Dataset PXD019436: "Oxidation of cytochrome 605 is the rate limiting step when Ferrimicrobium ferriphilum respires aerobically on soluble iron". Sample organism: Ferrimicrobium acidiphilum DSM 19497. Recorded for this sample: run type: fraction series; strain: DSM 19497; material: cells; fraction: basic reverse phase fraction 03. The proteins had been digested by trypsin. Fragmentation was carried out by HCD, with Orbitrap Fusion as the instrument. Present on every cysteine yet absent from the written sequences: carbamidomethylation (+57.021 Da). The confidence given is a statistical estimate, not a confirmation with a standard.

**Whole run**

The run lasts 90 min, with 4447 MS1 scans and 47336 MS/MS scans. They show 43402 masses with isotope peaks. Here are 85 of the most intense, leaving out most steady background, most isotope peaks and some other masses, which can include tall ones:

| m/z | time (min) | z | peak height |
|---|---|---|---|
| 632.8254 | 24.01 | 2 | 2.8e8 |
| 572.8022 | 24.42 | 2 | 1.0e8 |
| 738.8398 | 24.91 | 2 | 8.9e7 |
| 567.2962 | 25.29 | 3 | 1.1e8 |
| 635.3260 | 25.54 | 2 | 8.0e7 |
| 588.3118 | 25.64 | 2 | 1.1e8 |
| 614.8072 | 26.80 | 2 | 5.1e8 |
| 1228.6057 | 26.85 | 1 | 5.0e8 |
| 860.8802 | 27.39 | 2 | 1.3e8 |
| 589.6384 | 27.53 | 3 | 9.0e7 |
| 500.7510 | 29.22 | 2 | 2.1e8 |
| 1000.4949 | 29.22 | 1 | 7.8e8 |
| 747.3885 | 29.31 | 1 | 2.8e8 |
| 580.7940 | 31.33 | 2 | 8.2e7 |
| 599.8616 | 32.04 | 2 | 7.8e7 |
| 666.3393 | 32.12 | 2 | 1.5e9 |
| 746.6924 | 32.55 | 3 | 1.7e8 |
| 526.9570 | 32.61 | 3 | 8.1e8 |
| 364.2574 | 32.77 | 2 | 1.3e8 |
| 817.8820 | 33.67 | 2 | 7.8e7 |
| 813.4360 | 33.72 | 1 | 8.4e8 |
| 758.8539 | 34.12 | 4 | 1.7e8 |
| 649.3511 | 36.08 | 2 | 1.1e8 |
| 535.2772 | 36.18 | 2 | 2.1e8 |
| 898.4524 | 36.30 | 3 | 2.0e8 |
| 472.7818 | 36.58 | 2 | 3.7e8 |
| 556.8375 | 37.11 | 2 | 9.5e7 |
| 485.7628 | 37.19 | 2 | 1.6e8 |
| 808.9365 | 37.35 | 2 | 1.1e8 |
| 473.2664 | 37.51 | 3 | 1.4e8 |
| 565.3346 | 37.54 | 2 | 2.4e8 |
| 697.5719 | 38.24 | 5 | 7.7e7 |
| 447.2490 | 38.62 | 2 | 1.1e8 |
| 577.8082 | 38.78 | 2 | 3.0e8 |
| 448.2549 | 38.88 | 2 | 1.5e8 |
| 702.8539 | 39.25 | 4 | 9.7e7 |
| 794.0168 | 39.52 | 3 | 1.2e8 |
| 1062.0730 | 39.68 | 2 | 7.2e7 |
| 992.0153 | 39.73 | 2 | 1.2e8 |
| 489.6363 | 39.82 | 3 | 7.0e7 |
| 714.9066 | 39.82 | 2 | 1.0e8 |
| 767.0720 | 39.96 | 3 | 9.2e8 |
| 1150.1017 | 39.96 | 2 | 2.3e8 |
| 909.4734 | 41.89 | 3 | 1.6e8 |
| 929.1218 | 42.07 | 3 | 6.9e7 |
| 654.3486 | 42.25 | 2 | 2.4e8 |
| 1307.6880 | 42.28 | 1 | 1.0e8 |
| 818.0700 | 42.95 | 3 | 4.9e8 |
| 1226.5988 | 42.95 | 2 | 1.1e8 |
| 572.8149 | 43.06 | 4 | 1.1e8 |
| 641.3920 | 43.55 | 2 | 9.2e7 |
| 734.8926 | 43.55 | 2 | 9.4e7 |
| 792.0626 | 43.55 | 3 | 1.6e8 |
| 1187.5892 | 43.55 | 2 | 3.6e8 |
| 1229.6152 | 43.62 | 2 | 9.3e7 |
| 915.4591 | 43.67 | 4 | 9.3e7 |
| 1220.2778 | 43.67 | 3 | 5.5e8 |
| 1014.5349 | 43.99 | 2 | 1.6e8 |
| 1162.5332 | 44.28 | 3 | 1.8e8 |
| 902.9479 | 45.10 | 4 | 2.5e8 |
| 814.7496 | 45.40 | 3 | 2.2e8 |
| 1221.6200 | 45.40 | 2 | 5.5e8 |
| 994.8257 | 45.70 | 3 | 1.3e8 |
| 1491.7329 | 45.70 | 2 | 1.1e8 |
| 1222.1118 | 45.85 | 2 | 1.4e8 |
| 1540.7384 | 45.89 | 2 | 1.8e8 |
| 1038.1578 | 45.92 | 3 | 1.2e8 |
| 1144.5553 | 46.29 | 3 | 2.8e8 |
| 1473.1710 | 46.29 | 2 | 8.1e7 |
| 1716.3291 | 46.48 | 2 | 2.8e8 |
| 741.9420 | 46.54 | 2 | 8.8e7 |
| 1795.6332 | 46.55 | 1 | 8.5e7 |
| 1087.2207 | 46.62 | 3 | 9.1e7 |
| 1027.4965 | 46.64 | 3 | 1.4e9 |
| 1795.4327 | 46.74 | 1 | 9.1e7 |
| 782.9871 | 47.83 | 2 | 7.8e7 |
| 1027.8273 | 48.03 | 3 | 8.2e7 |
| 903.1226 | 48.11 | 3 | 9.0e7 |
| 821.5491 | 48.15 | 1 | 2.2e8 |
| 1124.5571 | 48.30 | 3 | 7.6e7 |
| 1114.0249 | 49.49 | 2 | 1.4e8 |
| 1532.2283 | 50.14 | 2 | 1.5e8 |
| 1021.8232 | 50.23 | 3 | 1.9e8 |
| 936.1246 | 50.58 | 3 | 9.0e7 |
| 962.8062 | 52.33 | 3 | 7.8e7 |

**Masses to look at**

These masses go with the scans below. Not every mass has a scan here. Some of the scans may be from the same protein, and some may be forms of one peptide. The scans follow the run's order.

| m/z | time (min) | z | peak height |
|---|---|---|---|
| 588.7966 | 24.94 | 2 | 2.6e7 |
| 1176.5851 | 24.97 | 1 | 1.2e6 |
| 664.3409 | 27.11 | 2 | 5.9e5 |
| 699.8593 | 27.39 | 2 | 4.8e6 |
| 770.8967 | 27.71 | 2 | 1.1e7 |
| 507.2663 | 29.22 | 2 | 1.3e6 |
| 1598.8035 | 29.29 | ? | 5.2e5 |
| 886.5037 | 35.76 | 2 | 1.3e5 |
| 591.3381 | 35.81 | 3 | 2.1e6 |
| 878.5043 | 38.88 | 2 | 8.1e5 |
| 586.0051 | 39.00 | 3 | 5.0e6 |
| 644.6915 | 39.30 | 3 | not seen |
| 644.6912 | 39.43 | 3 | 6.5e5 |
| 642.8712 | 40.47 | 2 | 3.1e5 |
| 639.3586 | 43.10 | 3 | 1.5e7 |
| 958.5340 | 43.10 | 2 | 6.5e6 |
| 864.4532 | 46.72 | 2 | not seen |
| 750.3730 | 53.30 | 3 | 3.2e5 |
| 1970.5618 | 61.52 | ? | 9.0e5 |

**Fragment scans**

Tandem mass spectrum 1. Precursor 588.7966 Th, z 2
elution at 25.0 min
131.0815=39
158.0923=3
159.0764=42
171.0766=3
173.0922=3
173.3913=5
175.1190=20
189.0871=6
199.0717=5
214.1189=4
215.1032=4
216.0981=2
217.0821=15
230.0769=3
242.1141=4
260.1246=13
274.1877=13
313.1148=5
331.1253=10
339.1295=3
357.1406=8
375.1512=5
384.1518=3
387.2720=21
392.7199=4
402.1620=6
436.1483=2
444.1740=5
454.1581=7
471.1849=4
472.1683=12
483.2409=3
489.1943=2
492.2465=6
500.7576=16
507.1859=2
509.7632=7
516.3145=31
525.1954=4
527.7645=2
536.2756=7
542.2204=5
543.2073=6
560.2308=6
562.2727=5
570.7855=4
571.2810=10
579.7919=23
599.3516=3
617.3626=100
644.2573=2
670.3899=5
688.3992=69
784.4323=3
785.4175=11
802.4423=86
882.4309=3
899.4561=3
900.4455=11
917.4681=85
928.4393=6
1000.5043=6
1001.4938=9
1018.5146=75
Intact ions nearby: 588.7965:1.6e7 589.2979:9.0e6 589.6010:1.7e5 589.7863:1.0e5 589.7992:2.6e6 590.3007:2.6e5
Fragment assignments: 175.1190 [y1 +R], 274.1877 [y2 +V], 387.2720 [y3 +L], 516.3145 [y4 +E], 617.3626 [y5 +T], 688.3992 [y6 +A], 802.4423 [y7 +N], 917.4681 [y8 +D], 1018.5146 [y9 +T], 509.7632 [y9^2], 159.0764 [b2 +SA], 260.1246 [b3 +T], 375.1512 [b4 +D], 489.1943 [b5 +N], 560.2308 [b6 +A], 158.0923 [y1-17], 599.3516 [y5-18], 670.3899 [y6-18], 784.4323 [y7-18], 785.4175 [y7-17], 392.7199 [y7-18^2], 899.4561 [y8-18], 900.4455 [y8-17], 1000.5043 [y9-18], 1001.4938 [y9-17], 500.7576 [y9-18^2], 536.2756 [y10-18^2], 242.1141 [b3-18], 357.1406 [b4-18], 471.1849 [b5-18], 472.1683 [b5-17], 542.2204 [b6-18], 543.2073 [b6-17], 644.2573 [b7-17], 131.0815 [a2], 579.7919 [precursor-18^2], 173.0922 [internal AT], 189.0871 [internal TD-28], 199.0717 [internal TD-18], 217.0821 [internal TD], 230.0769 [internal DN], 313.1148 [internal TDN-18], 331.1253 [internal TDN], 402.1620 [internal ATDN]
Matches:
1. SATDNATELVR (prob. 99%)

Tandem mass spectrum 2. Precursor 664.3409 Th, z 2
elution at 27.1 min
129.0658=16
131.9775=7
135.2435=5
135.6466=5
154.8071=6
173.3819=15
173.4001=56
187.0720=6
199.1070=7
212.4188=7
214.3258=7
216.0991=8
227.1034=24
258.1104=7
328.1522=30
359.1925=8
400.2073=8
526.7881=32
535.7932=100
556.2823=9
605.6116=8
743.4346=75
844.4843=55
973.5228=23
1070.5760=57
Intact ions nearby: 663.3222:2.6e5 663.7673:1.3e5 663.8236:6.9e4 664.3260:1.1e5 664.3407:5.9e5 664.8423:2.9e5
Fragment assignments: 743.4346 [y7], 844.4843 [y8 +T], 973.5228 [y9 +E], 1070.5760 [y10 +P], 535.7932 [y10^2], 129.0658 [b2 +AG], 258.1104 [b3 +E], 526.7881 [y10-18^2], 187.0720 [internal GE], 199.1070 [internal TP], 227.1034 [internal EP], 328.1522 [internal PET]
Matches:
1. AGEPETPVDATLK (prob. 90%)

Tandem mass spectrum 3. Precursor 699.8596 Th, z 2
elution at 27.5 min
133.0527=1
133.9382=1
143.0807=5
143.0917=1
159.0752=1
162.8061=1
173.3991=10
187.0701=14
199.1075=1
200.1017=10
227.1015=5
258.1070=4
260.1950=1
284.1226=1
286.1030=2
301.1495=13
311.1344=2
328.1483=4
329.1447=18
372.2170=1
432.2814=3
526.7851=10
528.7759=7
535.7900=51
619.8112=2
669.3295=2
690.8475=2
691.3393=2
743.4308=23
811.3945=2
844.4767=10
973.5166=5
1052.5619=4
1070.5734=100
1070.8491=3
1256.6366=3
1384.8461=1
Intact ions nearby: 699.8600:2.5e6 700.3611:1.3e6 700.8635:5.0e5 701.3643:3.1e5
Against scan 2, this peptide measures about 71.04 Da heavier. Shared peaks include scan 2's y7, y8, y9, y10 and y10^2. Shifted by that mass: scan 2's b2 to 200.1017 (b3 here), b3 to 329.1447 (b4 here).
Fragment assignments: 260.1950 [y2 +LK], 432.2814 [y4 +AT], 743.4308 [y7 +PVD], 372.2170 [y7^2], 844.4767 [y8 +T], 973.5166 [y9 +E], 1070.5734 [y10 +P], 535.7900 [y10^2], 1256.6366 [y12 +GE], 143.0807 [b2 +AA], 200.1017 [b3 +G], 329.1447 [b4 +E], 1052.5619 [y10-18], 526.7851 [y10-18^2], 619.8112 [y12-18^2], 311.1344 [b4-18], 301.1495 [a4], 690.8475 [precursor-18^2], 691.3393 [precursor-17^2], 159.0752 [internal GE-28], 187.0701 [internal GE], 199.1075 [internal TP], 227.1015 [internal EP], 258.1070 [internal AGE], 284.1226 [internal GEP], 328.1483 [internal PET]
Matches:
1. AAGEPETPVDATLK (prob. 99%)

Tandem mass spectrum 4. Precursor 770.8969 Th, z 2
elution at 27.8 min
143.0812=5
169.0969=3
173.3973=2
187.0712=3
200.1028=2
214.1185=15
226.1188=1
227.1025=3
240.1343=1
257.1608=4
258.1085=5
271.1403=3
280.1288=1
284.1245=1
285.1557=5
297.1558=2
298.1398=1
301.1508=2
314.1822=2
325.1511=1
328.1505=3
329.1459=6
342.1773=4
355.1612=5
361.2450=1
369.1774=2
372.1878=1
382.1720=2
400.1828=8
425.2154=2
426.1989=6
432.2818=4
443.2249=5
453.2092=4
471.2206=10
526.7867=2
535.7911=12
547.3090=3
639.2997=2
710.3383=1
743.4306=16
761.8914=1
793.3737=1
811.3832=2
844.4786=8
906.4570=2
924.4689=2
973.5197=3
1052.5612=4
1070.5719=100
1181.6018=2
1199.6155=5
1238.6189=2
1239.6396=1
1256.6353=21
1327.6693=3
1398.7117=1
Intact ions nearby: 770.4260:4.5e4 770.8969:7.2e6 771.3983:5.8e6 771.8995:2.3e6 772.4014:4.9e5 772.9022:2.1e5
Compared with scan 3, the neutral mass is about 142.07 Da heavier. The peaks in common include scan 3's b2, y4, y7, y8, y9, y10, y10^2 and y12. Moved by the same mass: that scan's b3 to 342.1773 (b5 here), b4 to 471.2206 (b6 here).
Fragment assignments: 361.2450 [y3 +TLK], 432.2818 [y4 +A], 547.3090 [y5 +D], 743.4306 [y7 +PV], 844.4786 [y8 +T], 973.5197 [y9 +E], 1070.5719 [y10 +P], 535.7911 [y10^2], 1199.6155 [y11 +E], 1256.6353 [y12 +G], 1327.6693 [y13 +A], 1398.7117 [y14 +A], 143.0812 [b2 +AA], 214.1185 [b3 +A], 285.1557 [b4 +A], 342.1773 [b5 +G], 471.2206 [b6 +E], 1052.5612 [y10-18], 526.7867 [y10-18^2], 1181.6018 [y11-18], 1238.6189 [y12-18], 453.2092 [b6-18], 257.1608 [a4], 314.1822 [a5], 443.2249 [a6], 761.8914 [precursor-18^2], 187.0712 [internal GE], 200.1028 [internal AAG], 227.1025 [internal EP], 258.1085 [internal AGE], 271.1403 [internal AAAG], 284.1245 [internal GEP], 328.1505 [internal PET], 329.1459 [internal AAGE], 355.1612 [internal AGEP], 639.2997 [internal PETPVD]
Matches:
1. AAAAGEPETPVDATLK (prob. 99%)

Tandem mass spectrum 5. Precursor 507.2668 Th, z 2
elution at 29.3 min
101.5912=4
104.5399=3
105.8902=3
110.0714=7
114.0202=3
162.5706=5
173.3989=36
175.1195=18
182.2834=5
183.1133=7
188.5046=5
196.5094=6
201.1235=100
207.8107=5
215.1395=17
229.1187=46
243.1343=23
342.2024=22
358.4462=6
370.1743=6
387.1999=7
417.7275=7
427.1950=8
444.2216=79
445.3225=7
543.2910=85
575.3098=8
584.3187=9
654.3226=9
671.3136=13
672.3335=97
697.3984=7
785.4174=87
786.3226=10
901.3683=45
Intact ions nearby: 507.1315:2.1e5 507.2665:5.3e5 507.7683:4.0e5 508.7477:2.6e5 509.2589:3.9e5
Fragment assignments: 175.1195 [y1 +R], 387.1999 [y3 +PD], 444.2216 [y4 +G], 543.2910 [y5 +V], 672.3335 [y6 +E], 785.4174 [y7 +I], 229.1187 [b2 +DI], 342.2024 [b3 +I], 370.1743 [y3-17], 427.1950 [y4-17], 654.3226 [y6-18], 201.1235 [a2], 215.1395 [internal IE-28], 243.1343 [internal IE]
Matches:
1. DIIEVGPDR (prob. 99%)

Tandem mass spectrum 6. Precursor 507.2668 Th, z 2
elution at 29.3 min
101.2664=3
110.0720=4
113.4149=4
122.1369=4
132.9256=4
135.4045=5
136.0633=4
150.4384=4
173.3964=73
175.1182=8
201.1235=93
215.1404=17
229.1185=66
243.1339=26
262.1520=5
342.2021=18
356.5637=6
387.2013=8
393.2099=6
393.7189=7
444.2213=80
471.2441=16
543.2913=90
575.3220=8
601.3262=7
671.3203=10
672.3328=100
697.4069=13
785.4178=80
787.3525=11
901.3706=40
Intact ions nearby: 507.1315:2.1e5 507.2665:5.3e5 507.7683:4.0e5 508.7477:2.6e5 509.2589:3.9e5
The same precursor as scan 5 and at about the same time. The peaks in common include that scan's b2, b3, y1, y3, y4, y5, y6 and y7.
Fragment assignments: 175.1182 [y1 +R], 387.2013 [y3 +PD], 444.2213 [y4 +G], 543.2913 [y5 +V], 672.3328 [y6 +E], 785.4178 [y7 +I], 393.2099 [y7^2], 229.1185 [b2 +DI], 342.2021 [b3 +I], 471.2441 [b4 +E], 201.1235 [a2], 215.1404 [internal IE-28], 243.1339 [internal IE]
Matches:
1. DIIEVGPDR (prob. 99%)

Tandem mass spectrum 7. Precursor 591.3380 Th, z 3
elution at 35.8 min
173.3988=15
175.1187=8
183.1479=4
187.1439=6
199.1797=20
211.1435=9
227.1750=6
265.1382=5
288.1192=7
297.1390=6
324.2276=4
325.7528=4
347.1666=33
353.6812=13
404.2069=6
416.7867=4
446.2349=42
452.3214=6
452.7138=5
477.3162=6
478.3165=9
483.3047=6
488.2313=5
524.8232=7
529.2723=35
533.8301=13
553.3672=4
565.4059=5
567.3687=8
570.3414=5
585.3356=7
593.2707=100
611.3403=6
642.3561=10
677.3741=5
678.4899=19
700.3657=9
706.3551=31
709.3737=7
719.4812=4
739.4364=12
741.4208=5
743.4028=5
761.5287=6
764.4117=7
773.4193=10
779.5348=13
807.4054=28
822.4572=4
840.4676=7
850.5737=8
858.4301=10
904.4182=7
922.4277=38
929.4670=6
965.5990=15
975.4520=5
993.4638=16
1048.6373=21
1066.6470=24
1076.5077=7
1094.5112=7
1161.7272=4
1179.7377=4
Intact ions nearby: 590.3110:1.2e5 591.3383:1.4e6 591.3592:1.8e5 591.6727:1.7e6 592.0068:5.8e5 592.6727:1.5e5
Fragment assignments: 175.1187 [y1 +R], 347.1666 [y3 +GD], 446.2349 [y4 +V], 593.2707 [y5 +M(+15.99)], 297.1390 [y5^2], 706.3551 [y6 +I], 353.6812 [y6^2], 807.4054 [y7 +T], 404.2069 [y7^2], 922.4277 [y8 +D], 993.4638 [y9 +A], 1094.5112 [y10 +T], 709.3737 [y13^2 +PLL], 773.4193 [y14^2 +K], 227.1750 [b2 +LL], 452.3214 [b4 +KP], 565.4059 [b5 +L], 678.4899 [b6 +L], 779.5348 [b7 +T], 850.5737 [b8 +A], 965.5990 [b9 +D], 483.3047 [b9^2], 1066.6470 [b10 +T], 533.8301 [b10^2], 1179.7377 [b11 +I], 529.2723 [y5-64], 265.1382 [y5-64^2], 642.3561 [y6-64], 743.4028 [y7-64], 858.4301 [y8-64], 904.4182 [y8-18], 452.7138 [y8-18^2], 929.4670 [y9-64], 975.4520 [y9-18], 488.2313 [y9-18^2], 1076.5077 [y10-18], 677.3741 [y13-64^2], 700.3657 [y13-18^2], 741.4208 [y14-64^2], 764.4117 [y14-18^2], 761.5287 [b7-18], 416.7867 [b8-18^2], 1048.6373 [b10-18], 524.8232 [b10-18^2], 1161.7272 [b11-18], 199.1797 [a2], 585.3356 [precursor-18^3], 183.1479 [internal PL-28], 211.1435 [internal PL], 288.1192 [internal TAD], 324.2276 [internal PLL], 611.3403 [internal PLLTAD]
Matches:
1. LLKPLLTADTIM(+15.99)VGDR (prob. 99%)

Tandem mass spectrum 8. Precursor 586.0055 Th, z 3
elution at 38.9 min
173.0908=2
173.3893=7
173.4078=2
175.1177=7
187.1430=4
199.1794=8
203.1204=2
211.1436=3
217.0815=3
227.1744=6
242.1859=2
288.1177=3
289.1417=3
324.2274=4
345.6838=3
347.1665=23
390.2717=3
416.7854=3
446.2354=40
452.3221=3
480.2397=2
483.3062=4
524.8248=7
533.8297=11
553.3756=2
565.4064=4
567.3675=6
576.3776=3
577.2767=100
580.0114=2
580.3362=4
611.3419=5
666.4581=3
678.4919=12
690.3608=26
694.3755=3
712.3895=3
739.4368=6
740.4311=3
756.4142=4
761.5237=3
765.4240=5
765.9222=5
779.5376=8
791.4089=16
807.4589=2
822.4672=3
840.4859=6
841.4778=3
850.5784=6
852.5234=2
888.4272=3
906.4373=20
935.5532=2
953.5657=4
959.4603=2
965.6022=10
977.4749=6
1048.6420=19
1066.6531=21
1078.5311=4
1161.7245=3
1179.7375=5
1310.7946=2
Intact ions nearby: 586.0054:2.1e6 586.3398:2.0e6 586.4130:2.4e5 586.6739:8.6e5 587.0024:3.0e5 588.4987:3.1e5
Compared with scan 7, this peptide measures about 16.00 Da lighter. Shared peaks include scan 7's b9, b9^2, b10, b10^2, b11, y1, y3 and y4. Shifted by that mass, divided by the ion's charge: that scan's y5 to 577.2767, y5^2 to 289.1417, y6 to 690.3608, y6^2 to 345.6838, y7 to 791.4089.
Fragment assignments: 175.1177 [y1 +R], 347.1665 [y3 +GD], 446.2354 [y4 +V], 577.2767 [y5 +M], 289.1417 [y5^2], 690.3608 [y6 +I], 345.6838 [y6^2], 791.4089 [y7 +T], 906.4373 [y8 +D], 977.4749 [y9 +A], 1078.5311 [y10 +T], 765.4240 [y14^2], 227.1744 [b2 +LL], 452.3221 [b4 +KP], 565.4064 [b5 +L], 678.4919 [b6 +L], 779.5376 [b7 +T], 390.2717 [b7^2], 850.5784 [b8 +A], 965.6022 [b9 +D], 483.3062 [b9^2], 1066.6531 [b10 +T], 533.8297 [b10^2], 1179.7375 [b11 +I], 888.4272 [y8-18], 959.4603 [y9-18], 480.2397 [y9-18^2], 756.4142 [y14-18^2], 761.5237 [b7-18], 416.7854 [b8-18^2], 1048.6420 [b10-18], 524.8248 [b10-18^2], 1161.7245 [b11-18], 199.1794 [a2], 580.3362 [precursor-17^3], 173.0908 [internal TA], 211.1436 [internal PL], 217.0815 [internal DT], 242.1859 [internal LK], 288.1177 [internal TAD], 324.2274 [internal PLL], 611.3419 [internal PLLTAD], 765.9222 [y14^2 M+1]
Matches:
1. LLKPLLTADTIMVGDR (prob. 99%)

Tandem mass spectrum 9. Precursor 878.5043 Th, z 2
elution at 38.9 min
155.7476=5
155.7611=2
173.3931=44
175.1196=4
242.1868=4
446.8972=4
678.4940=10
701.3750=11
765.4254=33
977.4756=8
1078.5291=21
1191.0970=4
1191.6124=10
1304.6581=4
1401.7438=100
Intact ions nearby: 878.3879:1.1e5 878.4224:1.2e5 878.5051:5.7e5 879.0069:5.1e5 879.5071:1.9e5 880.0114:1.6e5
The same neutral mass as scan 8, in a different charge state and at about the same time. Recurring here: scan 8's b6, y1, y9, y10 and y14^2.
Fragment assignments: 175.1196 [y1 +R], 977.4756 [y9], 1078.5291 [y10 +T], 1191.6124 [y11 +L], 1401.7438 [y13 +PL], 701.3750 [y13^2], 765.4254 [y14^2 +K], 678.4940 [b6], 242.1868 [internal LK]
Matches:
1. LLKPLLTADTIMVGDR (prob. 90%)

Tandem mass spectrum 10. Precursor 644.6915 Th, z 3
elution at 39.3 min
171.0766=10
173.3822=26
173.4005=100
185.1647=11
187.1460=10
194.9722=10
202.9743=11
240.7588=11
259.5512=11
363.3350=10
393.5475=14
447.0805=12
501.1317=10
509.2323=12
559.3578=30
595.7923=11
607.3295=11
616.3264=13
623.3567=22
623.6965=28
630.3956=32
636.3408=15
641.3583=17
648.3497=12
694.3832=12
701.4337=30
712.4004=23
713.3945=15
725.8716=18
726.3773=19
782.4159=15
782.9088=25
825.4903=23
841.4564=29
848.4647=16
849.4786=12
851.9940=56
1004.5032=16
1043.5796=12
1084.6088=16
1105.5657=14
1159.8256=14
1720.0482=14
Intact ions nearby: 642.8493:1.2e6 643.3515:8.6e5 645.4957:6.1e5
Fragment assignments: 559.3578 [y5], 630.3956 [y6 +A], 701.4337 [y7 +A], 848.4647 [y8 +M(+15.99)], 712.4004 [b6], 825.4903 [b7 +I], 1084.6088 [b10 +TSA], 616.3264 [b11^2 +M(+15.99)], 694.3832 [b6-18], 623.3567 [precursor-64^3], 623.6965 [precursor-64^3 M+1]
Matches:
1. AIREEIITSAM(+15.99)AAATLVR (prob. 90%)

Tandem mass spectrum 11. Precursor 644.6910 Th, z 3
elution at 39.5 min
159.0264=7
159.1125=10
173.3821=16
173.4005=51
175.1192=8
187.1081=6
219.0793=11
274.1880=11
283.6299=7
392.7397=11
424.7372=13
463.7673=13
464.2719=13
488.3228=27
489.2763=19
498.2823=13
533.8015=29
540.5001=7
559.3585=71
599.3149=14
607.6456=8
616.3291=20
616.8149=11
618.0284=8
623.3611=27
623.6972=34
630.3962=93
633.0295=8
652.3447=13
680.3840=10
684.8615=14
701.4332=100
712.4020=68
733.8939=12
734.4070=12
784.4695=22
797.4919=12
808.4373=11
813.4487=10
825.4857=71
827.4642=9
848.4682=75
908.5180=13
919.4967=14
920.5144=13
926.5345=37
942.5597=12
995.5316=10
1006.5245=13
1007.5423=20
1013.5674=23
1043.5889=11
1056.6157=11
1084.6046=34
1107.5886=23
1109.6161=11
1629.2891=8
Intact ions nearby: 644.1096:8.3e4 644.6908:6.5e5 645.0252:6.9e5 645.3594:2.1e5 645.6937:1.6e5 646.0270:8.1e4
The same precursor as scan 10 and at about the same time. Recurring here: scan 10's b6, b7, b10, b11^2, y5, y6, y7 and y8.
Fragment assignments: 175.1192 [y1 +R], 274.1880 [y2 +V], 488.3228 [y4 +TL], 559.3585 [y5 +A], 630.3962 [y6 +A], 701.4332 [y7 +A], 848.4682 [y8 +M(+15.99)], 424.7372 [y8^2], 1107.5886 [y11 +TSA], 599.3149 [b5], 712.4020 [b6 +I], 825.4857 [b7 +I], 926.5345 [b8 +T], 463.7673 [b8^2], 1013.5674 [b9 +S], 1084.6046 [b10 +A], 616.3291 [b11^2 +M(+15.99)], 784.4695 [y8-64], 392.7397 [y8-64^2], 1043.5889 [y11-64], 908.5180 [b8-18], 498.2823 [b9-18^2], 533.8015 [b10-18^2], 797.4919 [a7], 1056.6157 [a10], 623.3611 [precursor-64^3], 219.0793 [internal AM(+15.99)], 464.2719 [b8^2 M+1], 623.6972 [precursor-64^3 M+1]
Matches:
1. AIREEIITSAM(+15.99)AAATLVR (prob. 99%)

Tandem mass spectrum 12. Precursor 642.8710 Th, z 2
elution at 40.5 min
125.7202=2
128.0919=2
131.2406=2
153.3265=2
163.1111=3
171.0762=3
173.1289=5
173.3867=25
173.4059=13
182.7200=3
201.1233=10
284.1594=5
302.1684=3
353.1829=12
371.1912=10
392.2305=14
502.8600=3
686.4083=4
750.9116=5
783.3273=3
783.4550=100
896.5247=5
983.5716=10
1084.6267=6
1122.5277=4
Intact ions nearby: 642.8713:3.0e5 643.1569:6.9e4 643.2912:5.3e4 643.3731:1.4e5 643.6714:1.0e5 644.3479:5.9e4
Fragment assignments: 686.4083 [y6], 783.4550 [y7 +P], 392.2305 [y7^2], 896.5247 [y8 +I], 983.5716 [y9 +S], 1084.6267 [y10 +T], 201.1233 [b2 +SL], 302.1684 [b3 +T], 284.1594 [b3-18], 371.1912 [b4-18], 173.1289 [a2]
Matches:
1. SLTSIPPIMGLR (prob. 90%)

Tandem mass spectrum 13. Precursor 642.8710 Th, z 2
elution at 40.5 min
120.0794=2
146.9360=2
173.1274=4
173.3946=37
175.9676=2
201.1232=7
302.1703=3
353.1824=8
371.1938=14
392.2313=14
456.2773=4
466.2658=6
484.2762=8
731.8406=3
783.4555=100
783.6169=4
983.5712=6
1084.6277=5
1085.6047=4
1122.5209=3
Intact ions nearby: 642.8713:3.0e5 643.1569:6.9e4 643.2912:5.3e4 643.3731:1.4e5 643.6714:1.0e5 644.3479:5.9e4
The same precursor as scan 12 and at about the same time. Recurring here: scan 12's b2, b3, y7, y7^2, y9 and y10.
Fragment assignments: 783.4555 [y7], 392.2313 [y7^2], 983.5712 [y9 +SI], 1084.6277 [y10 +T], 201.1232 [b2 +SL], 302.1703 [b3 +T], 371.1938 [b4-18], 484.2762 [b5-18], 173.1274 [a2]
Matches:
1. SLTSIPPIMGLR (prob. 90%)

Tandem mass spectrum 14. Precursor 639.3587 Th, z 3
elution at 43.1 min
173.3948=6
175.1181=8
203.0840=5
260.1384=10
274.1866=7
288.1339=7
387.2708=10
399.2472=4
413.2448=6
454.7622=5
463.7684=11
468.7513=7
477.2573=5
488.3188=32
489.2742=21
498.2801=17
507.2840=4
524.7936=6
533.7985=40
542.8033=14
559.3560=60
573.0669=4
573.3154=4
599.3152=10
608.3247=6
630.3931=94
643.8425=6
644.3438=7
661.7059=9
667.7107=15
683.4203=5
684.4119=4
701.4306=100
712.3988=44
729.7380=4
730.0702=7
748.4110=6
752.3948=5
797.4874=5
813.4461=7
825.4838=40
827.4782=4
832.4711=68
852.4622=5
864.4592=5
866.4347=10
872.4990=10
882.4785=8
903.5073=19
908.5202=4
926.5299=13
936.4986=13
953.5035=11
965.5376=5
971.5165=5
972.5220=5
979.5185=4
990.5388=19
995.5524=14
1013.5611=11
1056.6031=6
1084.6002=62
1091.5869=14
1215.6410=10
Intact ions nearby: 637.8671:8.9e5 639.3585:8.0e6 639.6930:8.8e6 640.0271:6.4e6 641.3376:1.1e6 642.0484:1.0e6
Relative to scan 11, this peptide measures about 16.00 Da lighter. Shared peaks include scan 11's b9, b10, y1, y2, y4, y5, y6 and y7. Shifted by that mass, divided by the ion's charge: that scan's b11^2 to 608.3247, y8 to 832.4711, y11 to 1091.5869.
Fragment assignments: 175.1181 [y1 +R], 274.1866 [y2 +V], 387.2708 [y3 +L], 488.3188 [y4 +T], 559.3560 [y5 +A], 630.3931 [y6 +A], 701.4306 [y7 +A], 832.4711 [y8 +M], 903.5073 [y9 +A], 990.5388 [y10 +S], 1091.5869 [y11 +T], 599.3152 [b5], 712.3988 [b6 +I], 825.4838 [b7 +I], 413.2448 [b7^2], 926.5299 [b8 +T], 463.7684 [b8^2], 1013.5611 [b9 +S], 507.2840 [b9^2], 1084.6002 [b10 +A], 542.8033 [b10^2], 1215.6410 [b11 +M], 608.3247 [b11^2], 643.8425 [b12^2 +A], 683.4203 [y7-18], 972.5220 [y10-18], 908.5202 [b8-18], 454.7622 [b8-18^2], 995.5524 [b9-18], 498.2801 [b9-18^2], 533.7985 [b10-18^2], 797.4874 [a7], 1056.6031 [a10], 203.0840 [internal AM], 644.3438 [b12^2 M+1]
Matches:
1. AIREEIITSAMAAATLVR (prob. 99%)

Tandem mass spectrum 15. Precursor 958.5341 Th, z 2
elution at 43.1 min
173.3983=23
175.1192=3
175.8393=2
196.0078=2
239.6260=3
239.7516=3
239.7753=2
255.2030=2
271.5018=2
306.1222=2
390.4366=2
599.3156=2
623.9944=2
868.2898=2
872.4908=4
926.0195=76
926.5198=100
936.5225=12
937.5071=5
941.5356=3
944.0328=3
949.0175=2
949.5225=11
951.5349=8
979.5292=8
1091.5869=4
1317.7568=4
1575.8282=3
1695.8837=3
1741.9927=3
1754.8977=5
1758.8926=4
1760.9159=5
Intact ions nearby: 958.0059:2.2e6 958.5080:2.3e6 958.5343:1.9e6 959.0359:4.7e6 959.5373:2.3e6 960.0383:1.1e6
Same neutral mass as scan 14, in a different charge state and at about the same time. Recurring here: scan 14's b5, y1 and y11.
Fragment assignments: 175.1192 [y1 +R], 1091.5869 [y11], 1317.7568 [y13 +II], 1575.8282 [y15 +EE], 599.3156 [b5], 949.5225 [precursor-18^2]
Matches:
1. AIREEIITSAMAAATLVR (prob. 90%)

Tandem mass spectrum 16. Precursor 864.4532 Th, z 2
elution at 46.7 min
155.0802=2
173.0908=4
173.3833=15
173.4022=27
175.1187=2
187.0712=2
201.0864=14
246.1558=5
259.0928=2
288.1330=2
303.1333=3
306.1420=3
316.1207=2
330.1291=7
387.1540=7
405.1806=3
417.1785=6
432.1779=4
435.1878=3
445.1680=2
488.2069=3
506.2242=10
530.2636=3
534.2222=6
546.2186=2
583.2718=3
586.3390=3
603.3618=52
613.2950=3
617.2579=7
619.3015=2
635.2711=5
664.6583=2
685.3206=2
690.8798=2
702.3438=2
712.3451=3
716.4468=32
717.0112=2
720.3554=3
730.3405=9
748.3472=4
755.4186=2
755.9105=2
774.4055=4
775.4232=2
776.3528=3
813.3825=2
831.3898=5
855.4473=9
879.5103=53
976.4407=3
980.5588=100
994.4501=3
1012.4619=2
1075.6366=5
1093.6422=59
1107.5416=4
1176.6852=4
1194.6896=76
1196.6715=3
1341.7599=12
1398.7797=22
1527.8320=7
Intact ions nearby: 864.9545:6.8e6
Fragment assignments: 175.1187 [y1 +R], 246.1558 [y2 +A], 603.3618 [y5 +PFI], 716.4468 [y6 +L], 879.5103 [y7 +Y], 980.5588 [y8 +T], 1093.6422 [y9 +L], 1194.6896 [y10 +T], 1341.7599 [y11 +F], 1398.7797 [y12 +G], 1527.8320 [y13 +E], 201.0864 [b2 +AE], 330.1291 [b3 +E], 387.1540 [b4 +G], 534.2222 [b5 +F], 635.2711 [b6 +T], 748.3472 [b7 +L], 1012.4619 [b9 +TY], 586.3390 [y5-17], 1075.6366 [y9-18], 1176.6852 [y10-18], 690.8798 [y12-18^2], 755.4186 [y13-18^2], 755.9105 [y13-17^2], 617.2579 [b6-18], 730.3405 [b7-18], 831.3898 [b8-18], 994.4501 [b9-18], 1107.5416 [b10-18], 173.0908 [a2], 506.2242 [a5], 720.3554 [a7], 855.4473 [precursor-18^2], 187.0712 [internal EG], 259.0928 [internal EE], 435.1878 [internal EGFT]
Matches:
1. AEEGFTLTYLPFIAR (prob. 99%)

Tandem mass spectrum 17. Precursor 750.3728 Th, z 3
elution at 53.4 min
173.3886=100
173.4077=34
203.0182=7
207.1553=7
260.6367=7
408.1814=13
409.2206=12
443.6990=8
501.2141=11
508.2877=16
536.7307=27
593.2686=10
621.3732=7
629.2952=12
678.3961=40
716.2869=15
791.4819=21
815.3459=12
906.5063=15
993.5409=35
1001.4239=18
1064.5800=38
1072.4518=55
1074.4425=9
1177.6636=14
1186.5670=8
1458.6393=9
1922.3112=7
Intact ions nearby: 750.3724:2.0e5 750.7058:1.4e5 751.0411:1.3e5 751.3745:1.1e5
Fragment assignments: 409.2206 [y3 +FSR], 508.2877 [y4 +V], 621.3732 [y5 +I], 678.3961 [y6 +G], 791.4819 [y7 +L], 906.5063 [y8 +D], 993.5409 [y9 +S], 1064.5800 [y10 +A], 1177.6636 [y11 +L], 716.2869 [b6], 815.3459 [b7 +V], 408.1814 [b7^2], 443.6990 [b8^2 +A], 1001.4239 [b9 +D], 501.2141 [b9^2], 1072.4518 [b10 +A], 536.7307 [b10^2], 593.2686 [b11^2 +L], 1458.6393 [b14 +ASD]
Matches:
1. HNMGFEVADALASDLGIVFSR (prob. 99%)

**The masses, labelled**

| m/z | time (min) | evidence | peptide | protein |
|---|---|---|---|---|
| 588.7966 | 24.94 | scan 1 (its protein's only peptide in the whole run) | SATDNATELVR | atpG (rests on one peptide) |
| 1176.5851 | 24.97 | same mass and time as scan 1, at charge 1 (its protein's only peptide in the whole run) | SATDNATELVR | atpG (rests on one peptide) |
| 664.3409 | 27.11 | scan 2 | AGEPETPVDATLK | Uncharacterized protein (A0A0D8FYU5) |
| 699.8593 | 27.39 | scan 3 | AAGEPETPVDATLK | Uncharacterized protein (A0A0D8FYU5) |
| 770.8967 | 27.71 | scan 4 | AAAAGEPETPVDATLK | Uncharacterized protein (A0A0D8FYU5) |
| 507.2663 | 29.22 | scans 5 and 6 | DIIEVGPDR | pth |
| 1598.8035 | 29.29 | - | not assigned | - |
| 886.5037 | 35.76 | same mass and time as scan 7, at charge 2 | LLKPLLTADTIM(+15.99)VGDR | yutF |
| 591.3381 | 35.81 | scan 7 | LLKPLLTADTIM(+15.99)VGDR | yutF |
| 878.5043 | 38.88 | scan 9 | LLKPLLTADTIMVGDR | yutF |
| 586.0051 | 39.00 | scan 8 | LLKPLLTADTIMVGDR | yutF |
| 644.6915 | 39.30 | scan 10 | AIREEIITSAM(+15.99)AAATLVR | yutF |
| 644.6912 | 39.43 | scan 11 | AIREEIITSAM(+15.99)AAATLVR | yutF |
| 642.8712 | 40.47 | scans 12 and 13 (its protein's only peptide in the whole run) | SLTSIPPIMGLR | hutI (rests on one peptide) |
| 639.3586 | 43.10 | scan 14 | AIREEIITSAMAAATLVR | yutF |
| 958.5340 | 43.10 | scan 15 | AIREEIITSAMAAATLVR | yutF |
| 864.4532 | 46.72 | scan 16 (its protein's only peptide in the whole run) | AEEGFTLTYLPFIAR | sucB (rests on one peptide) |
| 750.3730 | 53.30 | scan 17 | HNMGFEVADALASDLGIVFSR | pth |
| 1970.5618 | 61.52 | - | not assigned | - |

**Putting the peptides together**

- Scans 2, 3 and 4: 3 peptides of Uncharacterized protein (FEAC_02540, A0A0D8FYU5). These scans cover residues 215-230 of its 439 residues.
- Scans 5, 6 and 17: 2 peptides of Peptidyl-tRNA hydrolase (pth, A0A0D8FVC3). These scans cover residues 22-42 and 174-182 of its 192 residues.
- Scans 7, 8, 9, 10, 11, 14 and 15: 2 peptides of Putative hydrolase YutF (yutF, A0A0D8FXI2). These scans cover residues 60-77 and 189-204 of its 252 residues.